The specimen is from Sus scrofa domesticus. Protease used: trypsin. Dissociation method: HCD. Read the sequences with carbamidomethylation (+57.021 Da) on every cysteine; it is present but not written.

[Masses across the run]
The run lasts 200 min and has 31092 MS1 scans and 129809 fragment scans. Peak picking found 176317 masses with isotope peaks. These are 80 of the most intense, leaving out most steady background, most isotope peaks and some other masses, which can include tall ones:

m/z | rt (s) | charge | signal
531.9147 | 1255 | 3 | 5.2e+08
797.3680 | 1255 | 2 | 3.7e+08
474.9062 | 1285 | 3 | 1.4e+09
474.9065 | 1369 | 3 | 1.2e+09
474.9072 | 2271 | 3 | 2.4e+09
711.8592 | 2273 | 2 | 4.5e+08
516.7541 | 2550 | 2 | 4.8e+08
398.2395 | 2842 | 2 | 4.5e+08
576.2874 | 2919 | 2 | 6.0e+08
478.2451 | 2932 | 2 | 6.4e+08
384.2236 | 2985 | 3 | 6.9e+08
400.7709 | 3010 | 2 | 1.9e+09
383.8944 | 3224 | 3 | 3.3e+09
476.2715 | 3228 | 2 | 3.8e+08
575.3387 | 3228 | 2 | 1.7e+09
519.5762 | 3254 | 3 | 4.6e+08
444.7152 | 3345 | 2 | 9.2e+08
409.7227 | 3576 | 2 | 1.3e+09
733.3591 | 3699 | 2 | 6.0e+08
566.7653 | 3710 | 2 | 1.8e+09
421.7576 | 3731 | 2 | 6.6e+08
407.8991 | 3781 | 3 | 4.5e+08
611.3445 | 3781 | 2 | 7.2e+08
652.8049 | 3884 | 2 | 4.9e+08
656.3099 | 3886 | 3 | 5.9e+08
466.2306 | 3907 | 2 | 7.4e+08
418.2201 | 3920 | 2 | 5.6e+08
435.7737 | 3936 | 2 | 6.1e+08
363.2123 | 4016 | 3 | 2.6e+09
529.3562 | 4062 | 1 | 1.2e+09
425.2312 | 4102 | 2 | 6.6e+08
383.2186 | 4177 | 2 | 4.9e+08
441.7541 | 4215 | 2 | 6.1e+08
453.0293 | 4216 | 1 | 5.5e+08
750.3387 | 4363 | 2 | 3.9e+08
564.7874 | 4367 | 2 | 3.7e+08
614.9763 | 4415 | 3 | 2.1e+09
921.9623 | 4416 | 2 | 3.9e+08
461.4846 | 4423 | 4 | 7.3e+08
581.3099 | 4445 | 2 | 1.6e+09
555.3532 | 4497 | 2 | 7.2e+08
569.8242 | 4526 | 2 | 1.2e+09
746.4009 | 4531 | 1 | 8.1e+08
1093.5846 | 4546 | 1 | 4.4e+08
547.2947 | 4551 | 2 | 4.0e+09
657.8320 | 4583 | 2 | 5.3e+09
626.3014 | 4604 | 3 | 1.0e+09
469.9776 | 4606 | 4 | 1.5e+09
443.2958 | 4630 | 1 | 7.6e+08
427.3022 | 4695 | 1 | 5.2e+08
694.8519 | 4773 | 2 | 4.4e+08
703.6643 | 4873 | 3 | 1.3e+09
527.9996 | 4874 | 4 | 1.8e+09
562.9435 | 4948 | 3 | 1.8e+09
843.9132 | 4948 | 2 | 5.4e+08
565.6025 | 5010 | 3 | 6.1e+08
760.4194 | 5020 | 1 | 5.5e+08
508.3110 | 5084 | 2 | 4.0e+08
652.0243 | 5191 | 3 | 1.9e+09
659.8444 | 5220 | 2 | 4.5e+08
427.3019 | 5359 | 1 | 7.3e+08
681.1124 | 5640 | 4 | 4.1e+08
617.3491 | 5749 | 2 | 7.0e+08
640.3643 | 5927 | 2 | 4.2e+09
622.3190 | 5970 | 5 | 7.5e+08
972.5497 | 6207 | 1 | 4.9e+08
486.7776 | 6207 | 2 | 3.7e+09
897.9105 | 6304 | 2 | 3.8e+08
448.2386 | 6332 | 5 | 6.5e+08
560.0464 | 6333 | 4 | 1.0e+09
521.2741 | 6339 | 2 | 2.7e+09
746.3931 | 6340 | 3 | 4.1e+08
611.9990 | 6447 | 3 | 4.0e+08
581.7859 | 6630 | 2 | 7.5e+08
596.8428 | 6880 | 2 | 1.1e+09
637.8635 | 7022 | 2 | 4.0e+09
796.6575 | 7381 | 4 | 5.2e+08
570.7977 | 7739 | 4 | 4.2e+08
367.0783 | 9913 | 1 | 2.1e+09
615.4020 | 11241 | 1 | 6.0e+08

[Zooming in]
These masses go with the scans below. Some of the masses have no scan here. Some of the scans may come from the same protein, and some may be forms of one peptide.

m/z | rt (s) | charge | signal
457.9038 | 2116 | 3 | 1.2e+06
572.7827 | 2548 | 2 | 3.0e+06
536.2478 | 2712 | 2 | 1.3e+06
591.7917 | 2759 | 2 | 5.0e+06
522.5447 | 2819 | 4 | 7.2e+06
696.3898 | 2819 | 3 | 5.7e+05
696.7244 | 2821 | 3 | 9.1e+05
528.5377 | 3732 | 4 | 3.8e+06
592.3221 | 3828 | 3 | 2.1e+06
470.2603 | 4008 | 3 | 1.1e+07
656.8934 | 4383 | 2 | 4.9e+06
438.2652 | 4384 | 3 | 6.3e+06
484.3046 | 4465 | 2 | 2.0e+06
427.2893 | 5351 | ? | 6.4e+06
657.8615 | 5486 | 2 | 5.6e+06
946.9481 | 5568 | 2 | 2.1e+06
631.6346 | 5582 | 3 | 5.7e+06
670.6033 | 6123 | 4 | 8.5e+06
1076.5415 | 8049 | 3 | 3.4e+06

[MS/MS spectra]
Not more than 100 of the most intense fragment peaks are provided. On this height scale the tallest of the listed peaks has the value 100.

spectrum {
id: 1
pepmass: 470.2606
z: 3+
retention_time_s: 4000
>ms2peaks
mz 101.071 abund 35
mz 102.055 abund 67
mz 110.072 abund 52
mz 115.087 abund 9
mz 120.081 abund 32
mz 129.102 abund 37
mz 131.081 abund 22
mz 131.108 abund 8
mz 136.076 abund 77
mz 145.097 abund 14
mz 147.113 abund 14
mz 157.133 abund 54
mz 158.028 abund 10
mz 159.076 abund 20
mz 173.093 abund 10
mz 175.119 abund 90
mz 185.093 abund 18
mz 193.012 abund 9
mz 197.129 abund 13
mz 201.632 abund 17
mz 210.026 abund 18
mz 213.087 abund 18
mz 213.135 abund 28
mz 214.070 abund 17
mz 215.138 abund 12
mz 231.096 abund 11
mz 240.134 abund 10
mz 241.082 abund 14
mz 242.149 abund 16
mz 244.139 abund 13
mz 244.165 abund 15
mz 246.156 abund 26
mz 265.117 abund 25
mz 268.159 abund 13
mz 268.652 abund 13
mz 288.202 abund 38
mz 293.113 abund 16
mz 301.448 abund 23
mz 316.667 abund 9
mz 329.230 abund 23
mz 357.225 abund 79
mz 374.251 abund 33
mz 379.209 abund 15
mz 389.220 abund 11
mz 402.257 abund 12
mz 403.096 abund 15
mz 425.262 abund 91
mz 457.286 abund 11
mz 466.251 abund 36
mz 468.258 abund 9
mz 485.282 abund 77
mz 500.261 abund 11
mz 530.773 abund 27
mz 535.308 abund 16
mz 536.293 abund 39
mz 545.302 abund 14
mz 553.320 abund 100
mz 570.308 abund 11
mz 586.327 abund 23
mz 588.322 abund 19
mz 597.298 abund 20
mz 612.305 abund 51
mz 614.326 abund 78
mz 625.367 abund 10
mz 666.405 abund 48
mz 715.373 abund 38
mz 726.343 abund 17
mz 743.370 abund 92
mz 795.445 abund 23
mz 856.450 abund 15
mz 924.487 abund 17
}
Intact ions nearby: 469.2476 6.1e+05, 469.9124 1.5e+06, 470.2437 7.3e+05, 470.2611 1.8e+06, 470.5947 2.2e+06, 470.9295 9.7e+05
Assignment: RSIQEELQHLR, 99%
From: Plectin (A0A480IPA8)
Explained peaks:
- imm(Q), 101.071
- imm(E), 102.055
- imm(H), 110.072
- y1, 175.119
- y3 2+, 213.135
- internal IQ, 242.149
- b2, 244.139
- y4-NH3 2+, 268.652
- y2, 288.202
- a3, 329.230
- b3, 357.225
- internal LQH, 379.209
- y6-H2O 2+, 389.220
- y3, 425.262
- a4, 457.286
- b4-NH3, 468.258
- b4, 485.282
- y4-H2O, 535.308
- y4-NH3, 536.293
- y4, 553.320
- a5, 586.327
- b5-NH3, 597.298
- b5, 614.326
- y5, 666.405
- a6, 715.373
- b6-NH3, 726.343
- b6, 743.370
- y6, 795.445
- b7, 856.450
- y7, 924.487

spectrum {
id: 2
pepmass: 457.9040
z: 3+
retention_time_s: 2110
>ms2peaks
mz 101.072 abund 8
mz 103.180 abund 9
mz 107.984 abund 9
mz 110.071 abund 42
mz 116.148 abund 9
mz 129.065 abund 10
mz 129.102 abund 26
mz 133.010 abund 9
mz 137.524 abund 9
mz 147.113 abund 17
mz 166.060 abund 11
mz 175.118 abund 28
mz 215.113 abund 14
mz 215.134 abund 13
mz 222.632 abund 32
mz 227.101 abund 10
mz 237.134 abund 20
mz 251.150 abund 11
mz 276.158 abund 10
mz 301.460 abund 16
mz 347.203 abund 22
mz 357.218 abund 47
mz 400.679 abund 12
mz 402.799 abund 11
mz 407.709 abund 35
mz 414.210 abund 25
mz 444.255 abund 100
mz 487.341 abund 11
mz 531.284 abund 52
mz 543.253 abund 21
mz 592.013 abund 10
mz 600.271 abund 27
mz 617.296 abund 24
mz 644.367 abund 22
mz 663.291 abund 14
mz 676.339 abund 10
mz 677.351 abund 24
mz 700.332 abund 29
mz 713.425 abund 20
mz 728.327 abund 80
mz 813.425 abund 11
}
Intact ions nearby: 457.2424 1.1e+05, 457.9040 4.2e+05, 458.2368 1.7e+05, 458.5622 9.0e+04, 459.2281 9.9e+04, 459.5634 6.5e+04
Assignment: ARADEGQLSPATR, 99%
From: Plectin (A0A480IPA8)
Explained peaks:
- imm(Q), 101.072
- y1, 175.118
- y4 2+, 222.632
- y3, 347.203
- b4, 414.210
- y4, 444.255
- y5, 531.284
- b5, 543.253
- b6, 600.271
- y6, 644.367
- a7, 700.332
- b7, 728.327

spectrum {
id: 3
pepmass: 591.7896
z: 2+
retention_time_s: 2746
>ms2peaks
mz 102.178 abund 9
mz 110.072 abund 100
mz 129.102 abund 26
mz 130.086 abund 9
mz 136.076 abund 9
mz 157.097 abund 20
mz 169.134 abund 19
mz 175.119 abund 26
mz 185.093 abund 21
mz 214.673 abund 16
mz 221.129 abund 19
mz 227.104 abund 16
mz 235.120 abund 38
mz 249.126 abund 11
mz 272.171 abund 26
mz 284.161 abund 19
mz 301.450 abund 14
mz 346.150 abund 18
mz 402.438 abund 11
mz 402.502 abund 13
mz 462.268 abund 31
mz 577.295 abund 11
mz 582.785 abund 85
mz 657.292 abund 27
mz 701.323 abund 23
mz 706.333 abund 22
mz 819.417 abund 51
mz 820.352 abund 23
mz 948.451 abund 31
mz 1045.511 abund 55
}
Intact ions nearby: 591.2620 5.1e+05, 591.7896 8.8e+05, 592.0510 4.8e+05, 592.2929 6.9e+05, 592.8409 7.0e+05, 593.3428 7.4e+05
Assignment: HPELEDSSLR, 99%
From: Plectin (A0A480IPA8)
Explained peaks:
- imm(H), 110.072
- y1, 175.119
- internal PE, 227.104
- b2, 235.120
- b3-H2O, 346.150
- y4, 462.268
- y5, 577.295
- precursor-H2O 2+, 582.785
- y6, 706.333
- y7, 819.417
- y8, 948.451
- y9, 1045.511

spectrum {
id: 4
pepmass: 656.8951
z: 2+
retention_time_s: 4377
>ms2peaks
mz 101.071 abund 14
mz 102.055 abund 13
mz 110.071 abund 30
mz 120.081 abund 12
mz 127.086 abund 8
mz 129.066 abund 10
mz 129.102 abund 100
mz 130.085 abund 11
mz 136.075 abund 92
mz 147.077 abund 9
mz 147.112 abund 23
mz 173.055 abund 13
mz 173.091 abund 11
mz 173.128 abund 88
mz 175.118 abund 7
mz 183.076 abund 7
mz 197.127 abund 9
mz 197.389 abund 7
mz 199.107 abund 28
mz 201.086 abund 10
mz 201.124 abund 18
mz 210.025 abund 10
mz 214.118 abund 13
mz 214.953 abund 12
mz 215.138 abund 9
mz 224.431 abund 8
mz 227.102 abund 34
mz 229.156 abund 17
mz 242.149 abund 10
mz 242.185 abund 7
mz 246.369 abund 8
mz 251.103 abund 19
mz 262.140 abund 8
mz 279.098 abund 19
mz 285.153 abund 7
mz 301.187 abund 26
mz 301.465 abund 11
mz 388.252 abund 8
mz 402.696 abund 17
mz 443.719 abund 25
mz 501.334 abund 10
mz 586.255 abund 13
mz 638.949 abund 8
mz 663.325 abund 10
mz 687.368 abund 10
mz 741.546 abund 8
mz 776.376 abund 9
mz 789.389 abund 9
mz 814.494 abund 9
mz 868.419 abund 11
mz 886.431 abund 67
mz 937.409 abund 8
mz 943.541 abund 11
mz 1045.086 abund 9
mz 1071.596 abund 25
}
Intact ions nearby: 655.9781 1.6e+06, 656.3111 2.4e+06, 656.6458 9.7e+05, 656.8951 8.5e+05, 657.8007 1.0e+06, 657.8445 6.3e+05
Assignment: LKQEAELLQLK, 90%
From: Plectin (A0A480IPA8)
Explained peaks:
- imm(Q), 101.071
- imm(E), 102.055
- y1-H2O, 129.102
- y1-NH3, 130.085
- y1, 147.112
- b2, 242.185
- y3, 388.252
- y4, 501.334
- y7, 814.494
- y8, 943.541
- y9, 1071.596

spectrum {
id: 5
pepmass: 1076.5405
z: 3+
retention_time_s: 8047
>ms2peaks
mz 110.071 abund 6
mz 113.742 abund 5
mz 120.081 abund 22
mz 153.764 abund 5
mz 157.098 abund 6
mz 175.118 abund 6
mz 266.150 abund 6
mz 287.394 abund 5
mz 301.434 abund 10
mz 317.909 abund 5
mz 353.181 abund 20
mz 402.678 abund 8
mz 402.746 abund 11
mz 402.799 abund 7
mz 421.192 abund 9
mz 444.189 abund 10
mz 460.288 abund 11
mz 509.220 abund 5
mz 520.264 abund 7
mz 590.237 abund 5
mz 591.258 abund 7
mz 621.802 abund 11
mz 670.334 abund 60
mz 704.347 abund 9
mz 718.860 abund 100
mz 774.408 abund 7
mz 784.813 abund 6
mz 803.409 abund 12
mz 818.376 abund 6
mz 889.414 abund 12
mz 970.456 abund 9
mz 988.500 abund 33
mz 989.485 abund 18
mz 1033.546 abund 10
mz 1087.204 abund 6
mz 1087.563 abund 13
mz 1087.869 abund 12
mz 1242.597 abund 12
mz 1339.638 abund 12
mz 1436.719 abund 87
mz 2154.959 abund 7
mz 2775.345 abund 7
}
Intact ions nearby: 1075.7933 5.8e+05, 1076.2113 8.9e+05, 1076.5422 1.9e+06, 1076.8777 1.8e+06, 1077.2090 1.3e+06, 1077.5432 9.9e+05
Assignment: VLSSSGSEAAVPSVCFLVPPPNQEAQDAITR isolated at M+1, 90%
From: Plectin (A0A480IPA8)
Explained peaks:
- imm(F), 120.081
- y1, 175.118
- internal CFL, 421.192
- internal PSVC, 444.189
- y4, 460.288
- internal PSVCF, 591.258
- y11 2+, 621.802
- y12 2+, 670.334
- y13 2+, 718.860
- y7, 774.408
- b9, 818.376
- b10, 889.414
- b11, 988.500
- y11, 1242.597
- y12, 1339.638
- y13, 1436.719

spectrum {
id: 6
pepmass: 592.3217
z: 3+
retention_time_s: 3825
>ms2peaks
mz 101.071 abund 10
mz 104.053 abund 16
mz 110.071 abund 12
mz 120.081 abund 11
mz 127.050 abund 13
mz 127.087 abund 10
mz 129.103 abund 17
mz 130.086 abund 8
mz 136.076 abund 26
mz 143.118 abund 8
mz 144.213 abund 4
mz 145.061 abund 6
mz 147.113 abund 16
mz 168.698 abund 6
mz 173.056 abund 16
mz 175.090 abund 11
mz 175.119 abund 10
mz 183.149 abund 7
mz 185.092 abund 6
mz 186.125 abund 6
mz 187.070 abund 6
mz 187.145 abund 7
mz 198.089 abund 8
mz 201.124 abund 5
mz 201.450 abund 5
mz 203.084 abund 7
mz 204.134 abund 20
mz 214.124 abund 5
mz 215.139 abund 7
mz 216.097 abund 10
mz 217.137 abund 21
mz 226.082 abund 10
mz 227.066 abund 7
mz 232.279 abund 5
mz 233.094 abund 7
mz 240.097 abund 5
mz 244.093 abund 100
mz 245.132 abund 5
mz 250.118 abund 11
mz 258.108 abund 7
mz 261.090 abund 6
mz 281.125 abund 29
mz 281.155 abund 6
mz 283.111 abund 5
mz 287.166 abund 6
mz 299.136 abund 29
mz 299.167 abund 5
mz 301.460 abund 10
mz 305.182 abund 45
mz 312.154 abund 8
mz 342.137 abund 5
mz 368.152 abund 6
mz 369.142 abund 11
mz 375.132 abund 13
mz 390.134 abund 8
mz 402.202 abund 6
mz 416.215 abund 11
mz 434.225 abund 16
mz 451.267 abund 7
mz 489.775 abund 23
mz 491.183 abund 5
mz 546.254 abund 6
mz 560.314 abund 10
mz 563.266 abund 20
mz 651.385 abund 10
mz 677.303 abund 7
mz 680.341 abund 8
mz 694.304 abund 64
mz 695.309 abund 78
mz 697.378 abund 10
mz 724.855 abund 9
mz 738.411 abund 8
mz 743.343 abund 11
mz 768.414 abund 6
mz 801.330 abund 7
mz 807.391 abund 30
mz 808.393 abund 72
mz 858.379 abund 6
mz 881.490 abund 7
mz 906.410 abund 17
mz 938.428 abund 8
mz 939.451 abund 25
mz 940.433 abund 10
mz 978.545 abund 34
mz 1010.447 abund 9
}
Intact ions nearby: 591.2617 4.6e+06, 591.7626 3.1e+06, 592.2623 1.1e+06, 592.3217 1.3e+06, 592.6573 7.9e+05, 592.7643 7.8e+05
Assignment: QEQIQAVPLAHSQAVR, 90%
From: Plectin (A0A480IPA8)
Explained peaks:
- a1, 101.071
- imm(H), 110.071
- y1, 175.119
- b2-H2O, 240.097
- b2, 258.108
- b3-H2O, 368.152
- b3-NH3, 369.142
- y9 2+, 489.775
- y5, 560.314
- b6-H2O, 680.341
- y6, 697.378
- y7, 768.414
- y8, 881.490
- y9, 978.545
Looks chimeric with: GDAMIMEETGK, charge 2, m/z 591.26; its peaks: y1 147.113, b2 173.056, y2 204.134, b3 244.093, y3 305.182, b4 375.132, y4 434.225, y5 563.266, y6 694.304, y7 807.391, y8 938.428

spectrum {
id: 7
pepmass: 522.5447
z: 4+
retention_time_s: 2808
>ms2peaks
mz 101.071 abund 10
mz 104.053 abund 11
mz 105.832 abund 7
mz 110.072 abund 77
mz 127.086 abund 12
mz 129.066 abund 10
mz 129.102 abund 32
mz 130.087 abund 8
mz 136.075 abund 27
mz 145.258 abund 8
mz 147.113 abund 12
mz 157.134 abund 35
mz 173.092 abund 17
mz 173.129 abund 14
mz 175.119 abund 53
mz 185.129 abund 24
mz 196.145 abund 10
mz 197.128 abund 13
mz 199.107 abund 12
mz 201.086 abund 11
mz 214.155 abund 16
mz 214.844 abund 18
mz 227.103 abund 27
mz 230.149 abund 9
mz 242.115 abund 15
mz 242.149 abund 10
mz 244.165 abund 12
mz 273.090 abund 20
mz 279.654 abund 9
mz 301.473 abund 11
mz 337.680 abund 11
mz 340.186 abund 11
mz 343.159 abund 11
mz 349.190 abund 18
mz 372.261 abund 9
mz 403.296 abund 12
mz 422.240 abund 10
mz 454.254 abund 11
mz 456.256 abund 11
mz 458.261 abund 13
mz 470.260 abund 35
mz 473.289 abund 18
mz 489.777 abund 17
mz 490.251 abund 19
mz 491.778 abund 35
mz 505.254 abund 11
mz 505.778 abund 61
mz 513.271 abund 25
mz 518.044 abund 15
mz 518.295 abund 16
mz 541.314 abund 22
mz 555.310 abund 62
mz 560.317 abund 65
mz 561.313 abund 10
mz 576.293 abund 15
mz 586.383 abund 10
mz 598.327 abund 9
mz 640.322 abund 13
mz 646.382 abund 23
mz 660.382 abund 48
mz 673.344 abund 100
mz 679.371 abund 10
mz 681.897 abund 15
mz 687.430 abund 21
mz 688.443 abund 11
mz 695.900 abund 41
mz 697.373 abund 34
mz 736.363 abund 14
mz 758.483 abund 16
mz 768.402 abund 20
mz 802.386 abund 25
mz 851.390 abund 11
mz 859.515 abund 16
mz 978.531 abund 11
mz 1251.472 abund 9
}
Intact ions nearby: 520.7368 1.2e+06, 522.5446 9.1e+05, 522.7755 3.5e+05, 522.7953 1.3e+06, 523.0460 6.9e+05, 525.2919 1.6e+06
Against scan 6, the neutral mass is about 312.21 Da heavier. The peaks in common include that scan's y1, y5, y6, y7 and y9 2+.
Assignment: RRQEQIQAVPLAHSQAVR, 90%
From: Plectin (A0A480IPA8)
Explained peaks:
- imm(Q), 101.071
- imm(H), 110.072
- internal LA-CO, 157.134
- y1, 175.119
- internal LA, 185.129
- internal VP, 197.128
- internal QI-CO, 214.155
- internal QI, 242.149
- y6-H2O 2+, 340.186
- y6 2+, 349.190
- y4-NH3, 456.256
- b7 2+, 470.260
- y4, 473.289
- y9 2+, 489.777
- b8 2+, 505.778
- precursor-H2O 4+, 518.044
- precursor-H2O 4+ isotope, 518.295
- b9 2+, 555.310
- y5, 560.317
- b11 2+, 660.382
- y6-H2O, 679.371
- b12 2+, 695.900
- y6, 697.373
- y7, 768.402

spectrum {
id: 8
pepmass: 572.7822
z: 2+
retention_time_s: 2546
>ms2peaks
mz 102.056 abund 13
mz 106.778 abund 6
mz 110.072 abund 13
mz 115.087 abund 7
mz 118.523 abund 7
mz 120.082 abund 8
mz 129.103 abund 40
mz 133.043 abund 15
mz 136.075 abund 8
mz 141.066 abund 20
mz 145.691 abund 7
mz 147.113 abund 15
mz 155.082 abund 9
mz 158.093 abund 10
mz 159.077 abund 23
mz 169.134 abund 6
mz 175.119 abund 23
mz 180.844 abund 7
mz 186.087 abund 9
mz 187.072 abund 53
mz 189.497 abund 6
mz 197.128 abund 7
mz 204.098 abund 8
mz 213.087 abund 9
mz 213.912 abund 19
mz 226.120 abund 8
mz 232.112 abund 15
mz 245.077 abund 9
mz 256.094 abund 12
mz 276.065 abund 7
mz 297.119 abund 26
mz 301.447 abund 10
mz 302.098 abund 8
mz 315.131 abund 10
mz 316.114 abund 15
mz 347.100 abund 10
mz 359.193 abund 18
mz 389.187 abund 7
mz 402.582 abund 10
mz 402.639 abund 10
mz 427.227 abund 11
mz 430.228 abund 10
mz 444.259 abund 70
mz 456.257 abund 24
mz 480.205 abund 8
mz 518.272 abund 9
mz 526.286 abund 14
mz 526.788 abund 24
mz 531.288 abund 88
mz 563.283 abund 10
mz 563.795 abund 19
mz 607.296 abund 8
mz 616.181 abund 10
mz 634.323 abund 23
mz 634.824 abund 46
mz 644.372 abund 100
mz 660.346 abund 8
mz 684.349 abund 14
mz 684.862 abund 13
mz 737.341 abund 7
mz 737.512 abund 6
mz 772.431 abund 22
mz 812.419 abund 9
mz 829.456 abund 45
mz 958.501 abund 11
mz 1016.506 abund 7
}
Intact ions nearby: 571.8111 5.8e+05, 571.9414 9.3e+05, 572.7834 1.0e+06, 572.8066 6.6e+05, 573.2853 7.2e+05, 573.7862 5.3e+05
Against scan 2, the neutral mass is about 227.14 Da lighter. The peaks in common include scan 2's y1, y4, y5 and y6. Shifted by that mass: scan 2's b4 to 187.072 (b2 here), b5 to 316.114 (b3 here).
Assignment: ADEGQLSPATR, 99%
From: Plectin (A0A480IPA8)
Explained peaks:
- imm(E), 102.056
- y1-NH3, 158.093
- a2, 159.077
- y1, 175.119
- internal GQ, 186.087
- b2, 187.072
- internal DE, 245.077
- internal EGQ-H2O, 297.119
- internal DEG, 302.098
- internal EGQ, 315.131
- b3, 316.114
- y4-NH3, 427.227
- y4, 444.259
- y5, 531.288
- y6, 644.372
- y7, 772.431
- y8-NH3, 812.419
- y8, 829.456
- y9, 958.501

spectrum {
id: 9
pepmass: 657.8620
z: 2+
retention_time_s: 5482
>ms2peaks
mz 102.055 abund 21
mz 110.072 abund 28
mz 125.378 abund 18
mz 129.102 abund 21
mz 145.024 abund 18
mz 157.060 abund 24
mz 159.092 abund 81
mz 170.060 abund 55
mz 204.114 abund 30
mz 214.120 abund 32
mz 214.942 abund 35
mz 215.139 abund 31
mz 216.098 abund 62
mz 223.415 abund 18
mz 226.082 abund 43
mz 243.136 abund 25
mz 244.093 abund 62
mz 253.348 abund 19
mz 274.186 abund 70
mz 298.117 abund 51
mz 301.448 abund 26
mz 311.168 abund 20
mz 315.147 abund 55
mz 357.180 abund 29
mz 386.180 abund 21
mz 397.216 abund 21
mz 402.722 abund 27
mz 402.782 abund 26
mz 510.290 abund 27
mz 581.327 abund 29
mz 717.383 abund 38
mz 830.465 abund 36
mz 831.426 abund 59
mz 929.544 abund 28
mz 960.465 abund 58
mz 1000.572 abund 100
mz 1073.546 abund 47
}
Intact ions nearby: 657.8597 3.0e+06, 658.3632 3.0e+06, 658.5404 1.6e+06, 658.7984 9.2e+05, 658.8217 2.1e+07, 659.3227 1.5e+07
Assignment: WQAVLVQTDVR, 99%
From: Plectin (A0A480IPA8)
Explained peaks:
- imm(W), 159.092
- y2, 274.186
- b2-NH3, 298.117
- b2, 315.147
- b3, 386.180
- y6, 717.383
- y7, 830.465
- y8, 929.544
- y9, 1000.572

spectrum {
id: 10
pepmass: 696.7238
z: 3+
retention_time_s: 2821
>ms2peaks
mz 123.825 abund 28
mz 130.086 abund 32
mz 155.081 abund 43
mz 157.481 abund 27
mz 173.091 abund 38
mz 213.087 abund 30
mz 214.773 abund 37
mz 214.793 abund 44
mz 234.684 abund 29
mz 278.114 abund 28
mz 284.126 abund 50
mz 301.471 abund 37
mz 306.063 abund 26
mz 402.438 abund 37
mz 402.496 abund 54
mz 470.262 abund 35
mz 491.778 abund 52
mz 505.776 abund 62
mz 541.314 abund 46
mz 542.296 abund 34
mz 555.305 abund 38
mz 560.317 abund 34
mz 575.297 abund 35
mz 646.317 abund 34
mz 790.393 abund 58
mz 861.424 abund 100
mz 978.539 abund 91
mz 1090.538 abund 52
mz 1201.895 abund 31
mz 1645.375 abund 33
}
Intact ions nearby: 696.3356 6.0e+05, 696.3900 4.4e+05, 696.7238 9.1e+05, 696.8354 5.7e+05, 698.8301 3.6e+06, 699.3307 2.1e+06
Assignment: RRQEQIQAVPLAHSQAVR isolated at M+1, 60%
From: Plectin (A0A480IPA8), if the peptide is right
Explained peaks:
- b7 2+, 470.262
- b8 2+, 505.776
- y5-H2O, 542.296
- b9 2+, 555.305
- y5, 560.317
- y9, 978.539

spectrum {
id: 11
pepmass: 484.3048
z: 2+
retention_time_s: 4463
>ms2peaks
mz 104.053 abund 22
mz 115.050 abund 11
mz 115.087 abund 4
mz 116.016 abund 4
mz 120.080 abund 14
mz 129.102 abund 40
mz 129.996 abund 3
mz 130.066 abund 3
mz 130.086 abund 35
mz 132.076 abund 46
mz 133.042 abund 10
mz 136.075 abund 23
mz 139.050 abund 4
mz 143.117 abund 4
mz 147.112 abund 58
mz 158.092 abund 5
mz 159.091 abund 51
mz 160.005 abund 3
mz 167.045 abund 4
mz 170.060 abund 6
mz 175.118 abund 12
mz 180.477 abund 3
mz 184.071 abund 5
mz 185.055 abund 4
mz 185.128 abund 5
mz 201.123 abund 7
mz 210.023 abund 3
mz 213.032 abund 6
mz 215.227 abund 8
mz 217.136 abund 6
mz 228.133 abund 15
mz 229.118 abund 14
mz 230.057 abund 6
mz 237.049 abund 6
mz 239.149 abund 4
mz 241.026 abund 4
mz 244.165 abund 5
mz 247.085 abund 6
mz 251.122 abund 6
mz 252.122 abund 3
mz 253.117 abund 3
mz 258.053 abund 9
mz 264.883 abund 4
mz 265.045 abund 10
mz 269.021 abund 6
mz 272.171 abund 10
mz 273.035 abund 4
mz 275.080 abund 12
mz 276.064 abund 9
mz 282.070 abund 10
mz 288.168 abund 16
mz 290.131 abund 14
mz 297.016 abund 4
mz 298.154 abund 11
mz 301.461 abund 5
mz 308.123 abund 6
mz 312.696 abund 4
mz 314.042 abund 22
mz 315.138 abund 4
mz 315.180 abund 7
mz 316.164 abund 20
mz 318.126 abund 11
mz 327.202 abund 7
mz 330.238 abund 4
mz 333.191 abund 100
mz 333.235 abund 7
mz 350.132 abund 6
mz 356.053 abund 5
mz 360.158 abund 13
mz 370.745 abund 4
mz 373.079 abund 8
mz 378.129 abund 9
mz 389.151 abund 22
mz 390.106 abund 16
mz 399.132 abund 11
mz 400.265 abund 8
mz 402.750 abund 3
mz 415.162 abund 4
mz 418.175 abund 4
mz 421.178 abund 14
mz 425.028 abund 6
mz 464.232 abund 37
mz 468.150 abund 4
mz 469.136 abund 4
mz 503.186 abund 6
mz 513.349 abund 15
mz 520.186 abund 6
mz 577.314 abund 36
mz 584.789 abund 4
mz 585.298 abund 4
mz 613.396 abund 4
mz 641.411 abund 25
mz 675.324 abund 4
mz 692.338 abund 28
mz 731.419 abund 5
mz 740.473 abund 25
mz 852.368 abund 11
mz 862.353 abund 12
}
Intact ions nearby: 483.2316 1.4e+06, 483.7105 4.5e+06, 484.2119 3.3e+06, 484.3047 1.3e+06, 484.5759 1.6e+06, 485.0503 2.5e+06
Assignment: (+43.01)-AIVQLKPR, 30%
From: Plectin (A0A480IPA8), if the peptide is right
Explained peaks:
- b1, 115.050
- y1-NH3, 158.092
- y1, 175.118
- b2, 228.133
- y2, 272.171
- y5-NH3 2+, 312.696
- b3, 327.202
- y6 2+, 370.745
- y3, 400.265
- y4, 513.349
- y5, 641.411
- y6, 740.473

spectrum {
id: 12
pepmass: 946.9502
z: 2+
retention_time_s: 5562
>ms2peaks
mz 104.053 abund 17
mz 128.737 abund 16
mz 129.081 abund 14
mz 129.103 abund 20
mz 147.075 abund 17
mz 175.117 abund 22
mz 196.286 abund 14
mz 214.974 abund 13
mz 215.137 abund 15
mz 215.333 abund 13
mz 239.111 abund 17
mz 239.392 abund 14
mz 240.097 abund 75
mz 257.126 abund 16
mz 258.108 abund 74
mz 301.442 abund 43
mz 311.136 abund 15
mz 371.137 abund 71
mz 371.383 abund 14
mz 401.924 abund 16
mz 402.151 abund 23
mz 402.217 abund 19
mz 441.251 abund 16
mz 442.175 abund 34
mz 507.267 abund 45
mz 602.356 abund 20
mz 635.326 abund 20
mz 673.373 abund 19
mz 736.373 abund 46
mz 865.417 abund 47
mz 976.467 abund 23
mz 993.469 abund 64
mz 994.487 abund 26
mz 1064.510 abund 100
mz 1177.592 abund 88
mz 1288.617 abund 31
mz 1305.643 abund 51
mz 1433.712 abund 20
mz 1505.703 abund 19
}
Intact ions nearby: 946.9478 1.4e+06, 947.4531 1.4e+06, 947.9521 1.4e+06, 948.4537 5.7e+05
Assignment: EQMAQQLAQETQGFQR, 99%
From: Plectin (A0A480IPA8)
Explained peaks:
- imm(M), 104.053
- y1, 175.117
- b2-H2O, 240.097
- internal QQ, 257.126
- b2, 258.108
- b3-H2O, 371.137
- b4-H2O, 442.175
- y4, 507.267
- y5, 635.326
- y6, 736.373
- y7, 865.417
- y8, 993.469
- y9, 1064.510
- y10, 1177.592
- y11-NH3, 1288.617
- y11, 1305.643
- y12, 1433.712

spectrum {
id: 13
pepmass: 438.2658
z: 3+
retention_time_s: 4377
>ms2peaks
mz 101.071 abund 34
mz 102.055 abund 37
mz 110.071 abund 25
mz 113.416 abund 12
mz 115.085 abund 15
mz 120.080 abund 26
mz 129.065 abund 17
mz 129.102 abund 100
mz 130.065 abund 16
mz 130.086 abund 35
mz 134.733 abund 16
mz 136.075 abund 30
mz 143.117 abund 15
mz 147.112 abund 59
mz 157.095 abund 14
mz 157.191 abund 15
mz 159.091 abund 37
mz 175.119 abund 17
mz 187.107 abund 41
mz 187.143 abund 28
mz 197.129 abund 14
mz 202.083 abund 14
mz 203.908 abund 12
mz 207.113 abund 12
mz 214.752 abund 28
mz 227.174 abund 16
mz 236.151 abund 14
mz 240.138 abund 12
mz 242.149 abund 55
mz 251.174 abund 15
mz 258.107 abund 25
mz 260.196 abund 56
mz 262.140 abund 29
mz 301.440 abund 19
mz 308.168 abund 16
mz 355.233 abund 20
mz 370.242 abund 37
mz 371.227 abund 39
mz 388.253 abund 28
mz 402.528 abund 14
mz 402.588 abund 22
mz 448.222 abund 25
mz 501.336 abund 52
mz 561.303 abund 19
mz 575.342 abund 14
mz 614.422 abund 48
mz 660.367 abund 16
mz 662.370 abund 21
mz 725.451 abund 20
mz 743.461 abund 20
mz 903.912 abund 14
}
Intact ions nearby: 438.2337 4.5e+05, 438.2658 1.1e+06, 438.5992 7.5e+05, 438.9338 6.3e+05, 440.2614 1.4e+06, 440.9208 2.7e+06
The same neutral mass as scan 4, in a different charge state and at about the same time. Shared peaks include that scan's y1, y3 and y4.
Assignment: LKQEAELLQLK, 99%
From: Plectin (A0A480IPA8)
Explained peaks:
- imm(Q), 101.071
- imm(E), 102.055
- y1-H2O, 129.102
- y1-NH3, 130.086
- y1, 147.112
- y4 2+, 251.174
- y2, 260.196
- internal LLQ, 355.233
- b3, 370.242
- y3-NH3, 371.227
- y3, 388.253
- y4, 501.336
- y5, 614.422
- y6-H2O, 725.451
- y6, 743.461

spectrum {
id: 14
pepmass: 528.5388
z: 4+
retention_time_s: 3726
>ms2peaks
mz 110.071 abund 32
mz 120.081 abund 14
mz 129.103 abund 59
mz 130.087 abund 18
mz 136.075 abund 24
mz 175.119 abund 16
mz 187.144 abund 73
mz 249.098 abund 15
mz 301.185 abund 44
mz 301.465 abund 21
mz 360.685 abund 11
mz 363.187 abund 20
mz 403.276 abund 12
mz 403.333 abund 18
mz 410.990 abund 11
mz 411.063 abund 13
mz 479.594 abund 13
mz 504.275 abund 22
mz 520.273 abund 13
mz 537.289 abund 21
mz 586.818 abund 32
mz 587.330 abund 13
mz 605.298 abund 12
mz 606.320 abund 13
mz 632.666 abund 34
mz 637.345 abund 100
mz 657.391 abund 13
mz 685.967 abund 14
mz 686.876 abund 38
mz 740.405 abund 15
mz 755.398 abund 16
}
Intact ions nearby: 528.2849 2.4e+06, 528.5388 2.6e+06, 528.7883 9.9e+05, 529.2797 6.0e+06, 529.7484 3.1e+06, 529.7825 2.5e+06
Assignment: TLKEEHVTVAQLREEATR isolated at M+1, 90%
From: Plectin (A0A480IPA8)
Explained peaks:
- imm(H), 110.071
- y1, 175.119
- a2, 187.144
- b6-H2O 2+, 360.685
- y9 2+, 537.289
- y10 2+, 586.818
- y5, 605.298
- y16 3+, 632.666
- y11 2+, 637.345
- y12 2+, 686.876
- y13 2+, 755.398

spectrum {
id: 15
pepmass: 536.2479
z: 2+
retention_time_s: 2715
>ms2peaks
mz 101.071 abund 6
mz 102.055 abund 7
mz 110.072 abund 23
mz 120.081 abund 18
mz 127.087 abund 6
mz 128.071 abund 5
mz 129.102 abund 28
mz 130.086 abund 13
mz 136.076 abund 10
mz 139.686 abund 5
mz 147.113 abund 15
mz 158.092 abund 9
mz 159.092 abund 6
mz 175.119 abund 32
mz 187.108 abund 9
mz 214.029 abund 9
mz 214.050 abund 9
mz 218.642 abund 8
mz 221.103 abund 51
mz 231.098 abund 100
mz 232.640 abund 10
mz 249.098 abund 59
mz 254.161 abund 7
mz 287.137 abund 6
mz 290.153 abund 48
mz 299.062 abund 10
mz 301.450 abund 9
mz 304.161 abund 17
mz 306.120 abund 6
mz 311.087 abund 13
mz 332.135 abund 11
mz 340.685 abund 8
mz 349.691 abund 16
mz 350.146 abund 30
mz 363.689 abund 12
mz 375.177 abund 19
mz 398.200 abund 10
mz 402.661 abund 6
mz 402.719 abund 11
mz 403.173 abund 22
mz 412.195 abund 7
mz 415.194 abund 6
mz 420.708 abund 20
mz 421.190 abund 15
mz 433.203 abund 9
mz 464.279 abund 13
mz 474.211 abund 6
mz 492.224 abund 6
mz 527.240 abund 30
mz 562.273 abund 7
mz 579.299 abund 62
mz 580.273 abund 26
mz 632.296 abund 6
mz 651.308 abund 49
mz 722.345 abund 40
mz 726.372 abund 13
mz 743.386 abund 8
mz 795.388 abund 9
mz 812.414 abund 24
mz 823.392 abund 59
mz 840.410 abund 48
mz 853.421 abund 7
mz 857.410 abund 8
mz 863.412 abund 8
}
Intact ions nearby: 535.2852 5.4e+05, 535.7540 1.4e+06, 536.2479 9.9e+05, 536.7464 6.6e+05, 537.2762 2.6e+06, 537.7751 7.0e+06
Assignment: (-17.03)-QHTAAFEER, 99%
From: Plectin (A0A480IPA8)
Explained peaks:
- imm(Q), 101.071
- imm(E), 102.055
- imm(H), 110.072
- imm(F), 120.081
- y1-NH3, 158.092
- y1, 175.119
- a2, 221.103
- b2, 249.098
- y2-NH3, 287.137
- y2, 304.161
- b3-H2O, 332.135
- b3, 350.146
- b4-H2O, 403.173
- y3-H2O, 415.194
- y3, 433.203
- b5-H2O, 474.211
- b5, 492.224
- precursor-H2O 2+, 527.240
- y4, 580.273
- y5, 651.308
- y6, 722.345
- y7, 823.392

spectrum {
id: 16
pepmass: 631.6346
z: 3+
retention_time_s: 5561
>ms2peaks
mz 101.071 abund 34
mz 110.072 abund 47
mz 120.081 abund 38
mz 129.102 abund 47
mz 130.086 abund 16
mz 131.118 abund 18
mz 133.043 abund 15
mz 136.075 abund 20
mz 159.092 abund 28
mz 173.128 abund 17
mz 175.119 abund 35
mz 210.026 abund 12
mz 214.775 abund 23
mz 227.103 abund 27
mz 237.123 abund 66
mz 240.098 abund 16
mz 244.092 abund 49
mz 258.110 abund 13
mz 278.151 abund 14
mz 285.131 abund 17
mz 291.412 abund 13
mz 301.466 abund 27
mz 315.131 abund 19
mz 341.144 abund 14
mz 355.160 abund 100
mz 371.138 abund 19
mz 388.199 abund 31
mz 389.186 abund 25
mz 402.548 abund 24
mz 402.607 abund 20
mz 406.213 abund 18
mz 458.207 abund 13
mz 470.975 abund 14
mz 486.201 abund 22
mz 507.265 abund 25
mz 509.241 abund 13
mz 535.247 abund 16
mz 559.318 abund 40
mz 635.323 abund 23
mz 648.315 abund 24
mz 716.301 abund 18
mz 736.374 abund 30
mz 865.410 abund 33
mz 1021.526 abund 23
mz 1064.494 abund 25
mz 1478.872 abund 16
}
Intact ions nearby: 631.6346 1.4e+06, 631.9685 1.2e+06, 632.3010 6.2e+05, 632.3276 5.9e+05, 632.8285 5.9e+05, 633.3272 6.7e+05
Same neutral mass as scan 12, at another charge and at about the same time. Shared peaks include scan 12's b2, y1, y4, y5, y6, y7 and y9.
Assignment: EQMAQQLAQETQGFQR, 99%
From: Plectin (A0A480IPA8)
Explained peaks:
- imm(Q), 101.071
- imm(F), 120.081
- y1, 175.119
- b2-H2O, 240.098
- b2, 258.110
- b3-H2O, 371.138
- y4, 507.265
- y5, 635.323
- b6, 716.301
- y6, 736.374
- y7, 865.410
- y9, 1064.494

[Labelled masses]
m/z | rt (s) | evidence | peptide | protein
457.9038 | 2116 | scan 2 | ARADEGQLSPATR | Plectin (A0A480IPA8)
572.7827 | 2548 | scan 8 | ADEGQLSPATR | Plectin (A0A480IPA8)
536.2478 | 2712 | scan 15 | (-17.03)-QHTAAFEER | Plectin (A0A480IPA8)
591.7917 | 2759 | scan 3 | HPELEDSSLR | Plectin (A0A480IPA8)
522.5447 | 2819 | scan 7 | RRQEQIQAVPLAHSQAVR | Plectin (A0A480IPA8)
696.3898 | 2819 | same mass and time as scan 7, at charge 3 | RRQEQIQAVPLAHSQAVR | Plectin (A0A480IPA8)
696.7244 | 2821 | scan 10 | RRQEQIQAVPLAHSQAVR isolated at M+1 (uncertain) | Plectin (A0A480IPA8), if the peptide is right
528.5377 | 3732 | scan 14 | TLKEEHVTVAQLREEATR isolated at M+1 | Plectin (A0A480IPA8)
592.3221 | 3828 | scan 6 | QEQIQAVPLAHSQAVR | Plectin (A0A480IPA8)
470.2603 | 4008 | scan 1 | RSIQEELQHLR | Plectin (A0A480IPA8)
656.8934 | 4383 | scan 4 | LKQEAELLQLK | Plectin (A0A480IPA8)
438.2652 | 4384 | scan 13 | LKQEAELLQLK | Plectin (A0A480IPA8)
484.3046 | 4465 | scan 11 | (+43.01)-AIVQLKPR (only a guess) | Plectin (A0A480IPA8), if the peptide is right
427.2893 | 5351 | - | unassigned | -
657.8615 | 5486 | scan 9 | WQAVLVQTDVR | Plectin (A0A480IPA8)
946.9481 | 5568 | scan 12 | EQMAQQLAQETQGFQR | Plectin (A0A480IPA8)
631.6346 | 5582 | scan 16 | EQMAQQLAQETQGFQR | Plectin (A0A480IPA8)
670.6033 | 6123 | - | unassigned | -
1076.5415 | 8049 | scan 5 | VLSSSGSEAAVPSVCFLVPPPNQEAQDAITR isolated at M+1 | Plectin (A0A480IPA8)

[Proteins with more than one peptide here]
- Scans 1, 2, 3, 4, 5, 6, 7, 8, 9, 12, 13, 14, 15 and 16: 12 peptides of Plectin (A0A480IPA8). These scans cover residues 297-305, 498-507, 559-571, 825-855, 1172-1182, 1212-1229, 1400-1410, 1579-1596, 2335-2350 and 2446-2456 of its 4531 residues. Scans 10 and 11 may belong here too.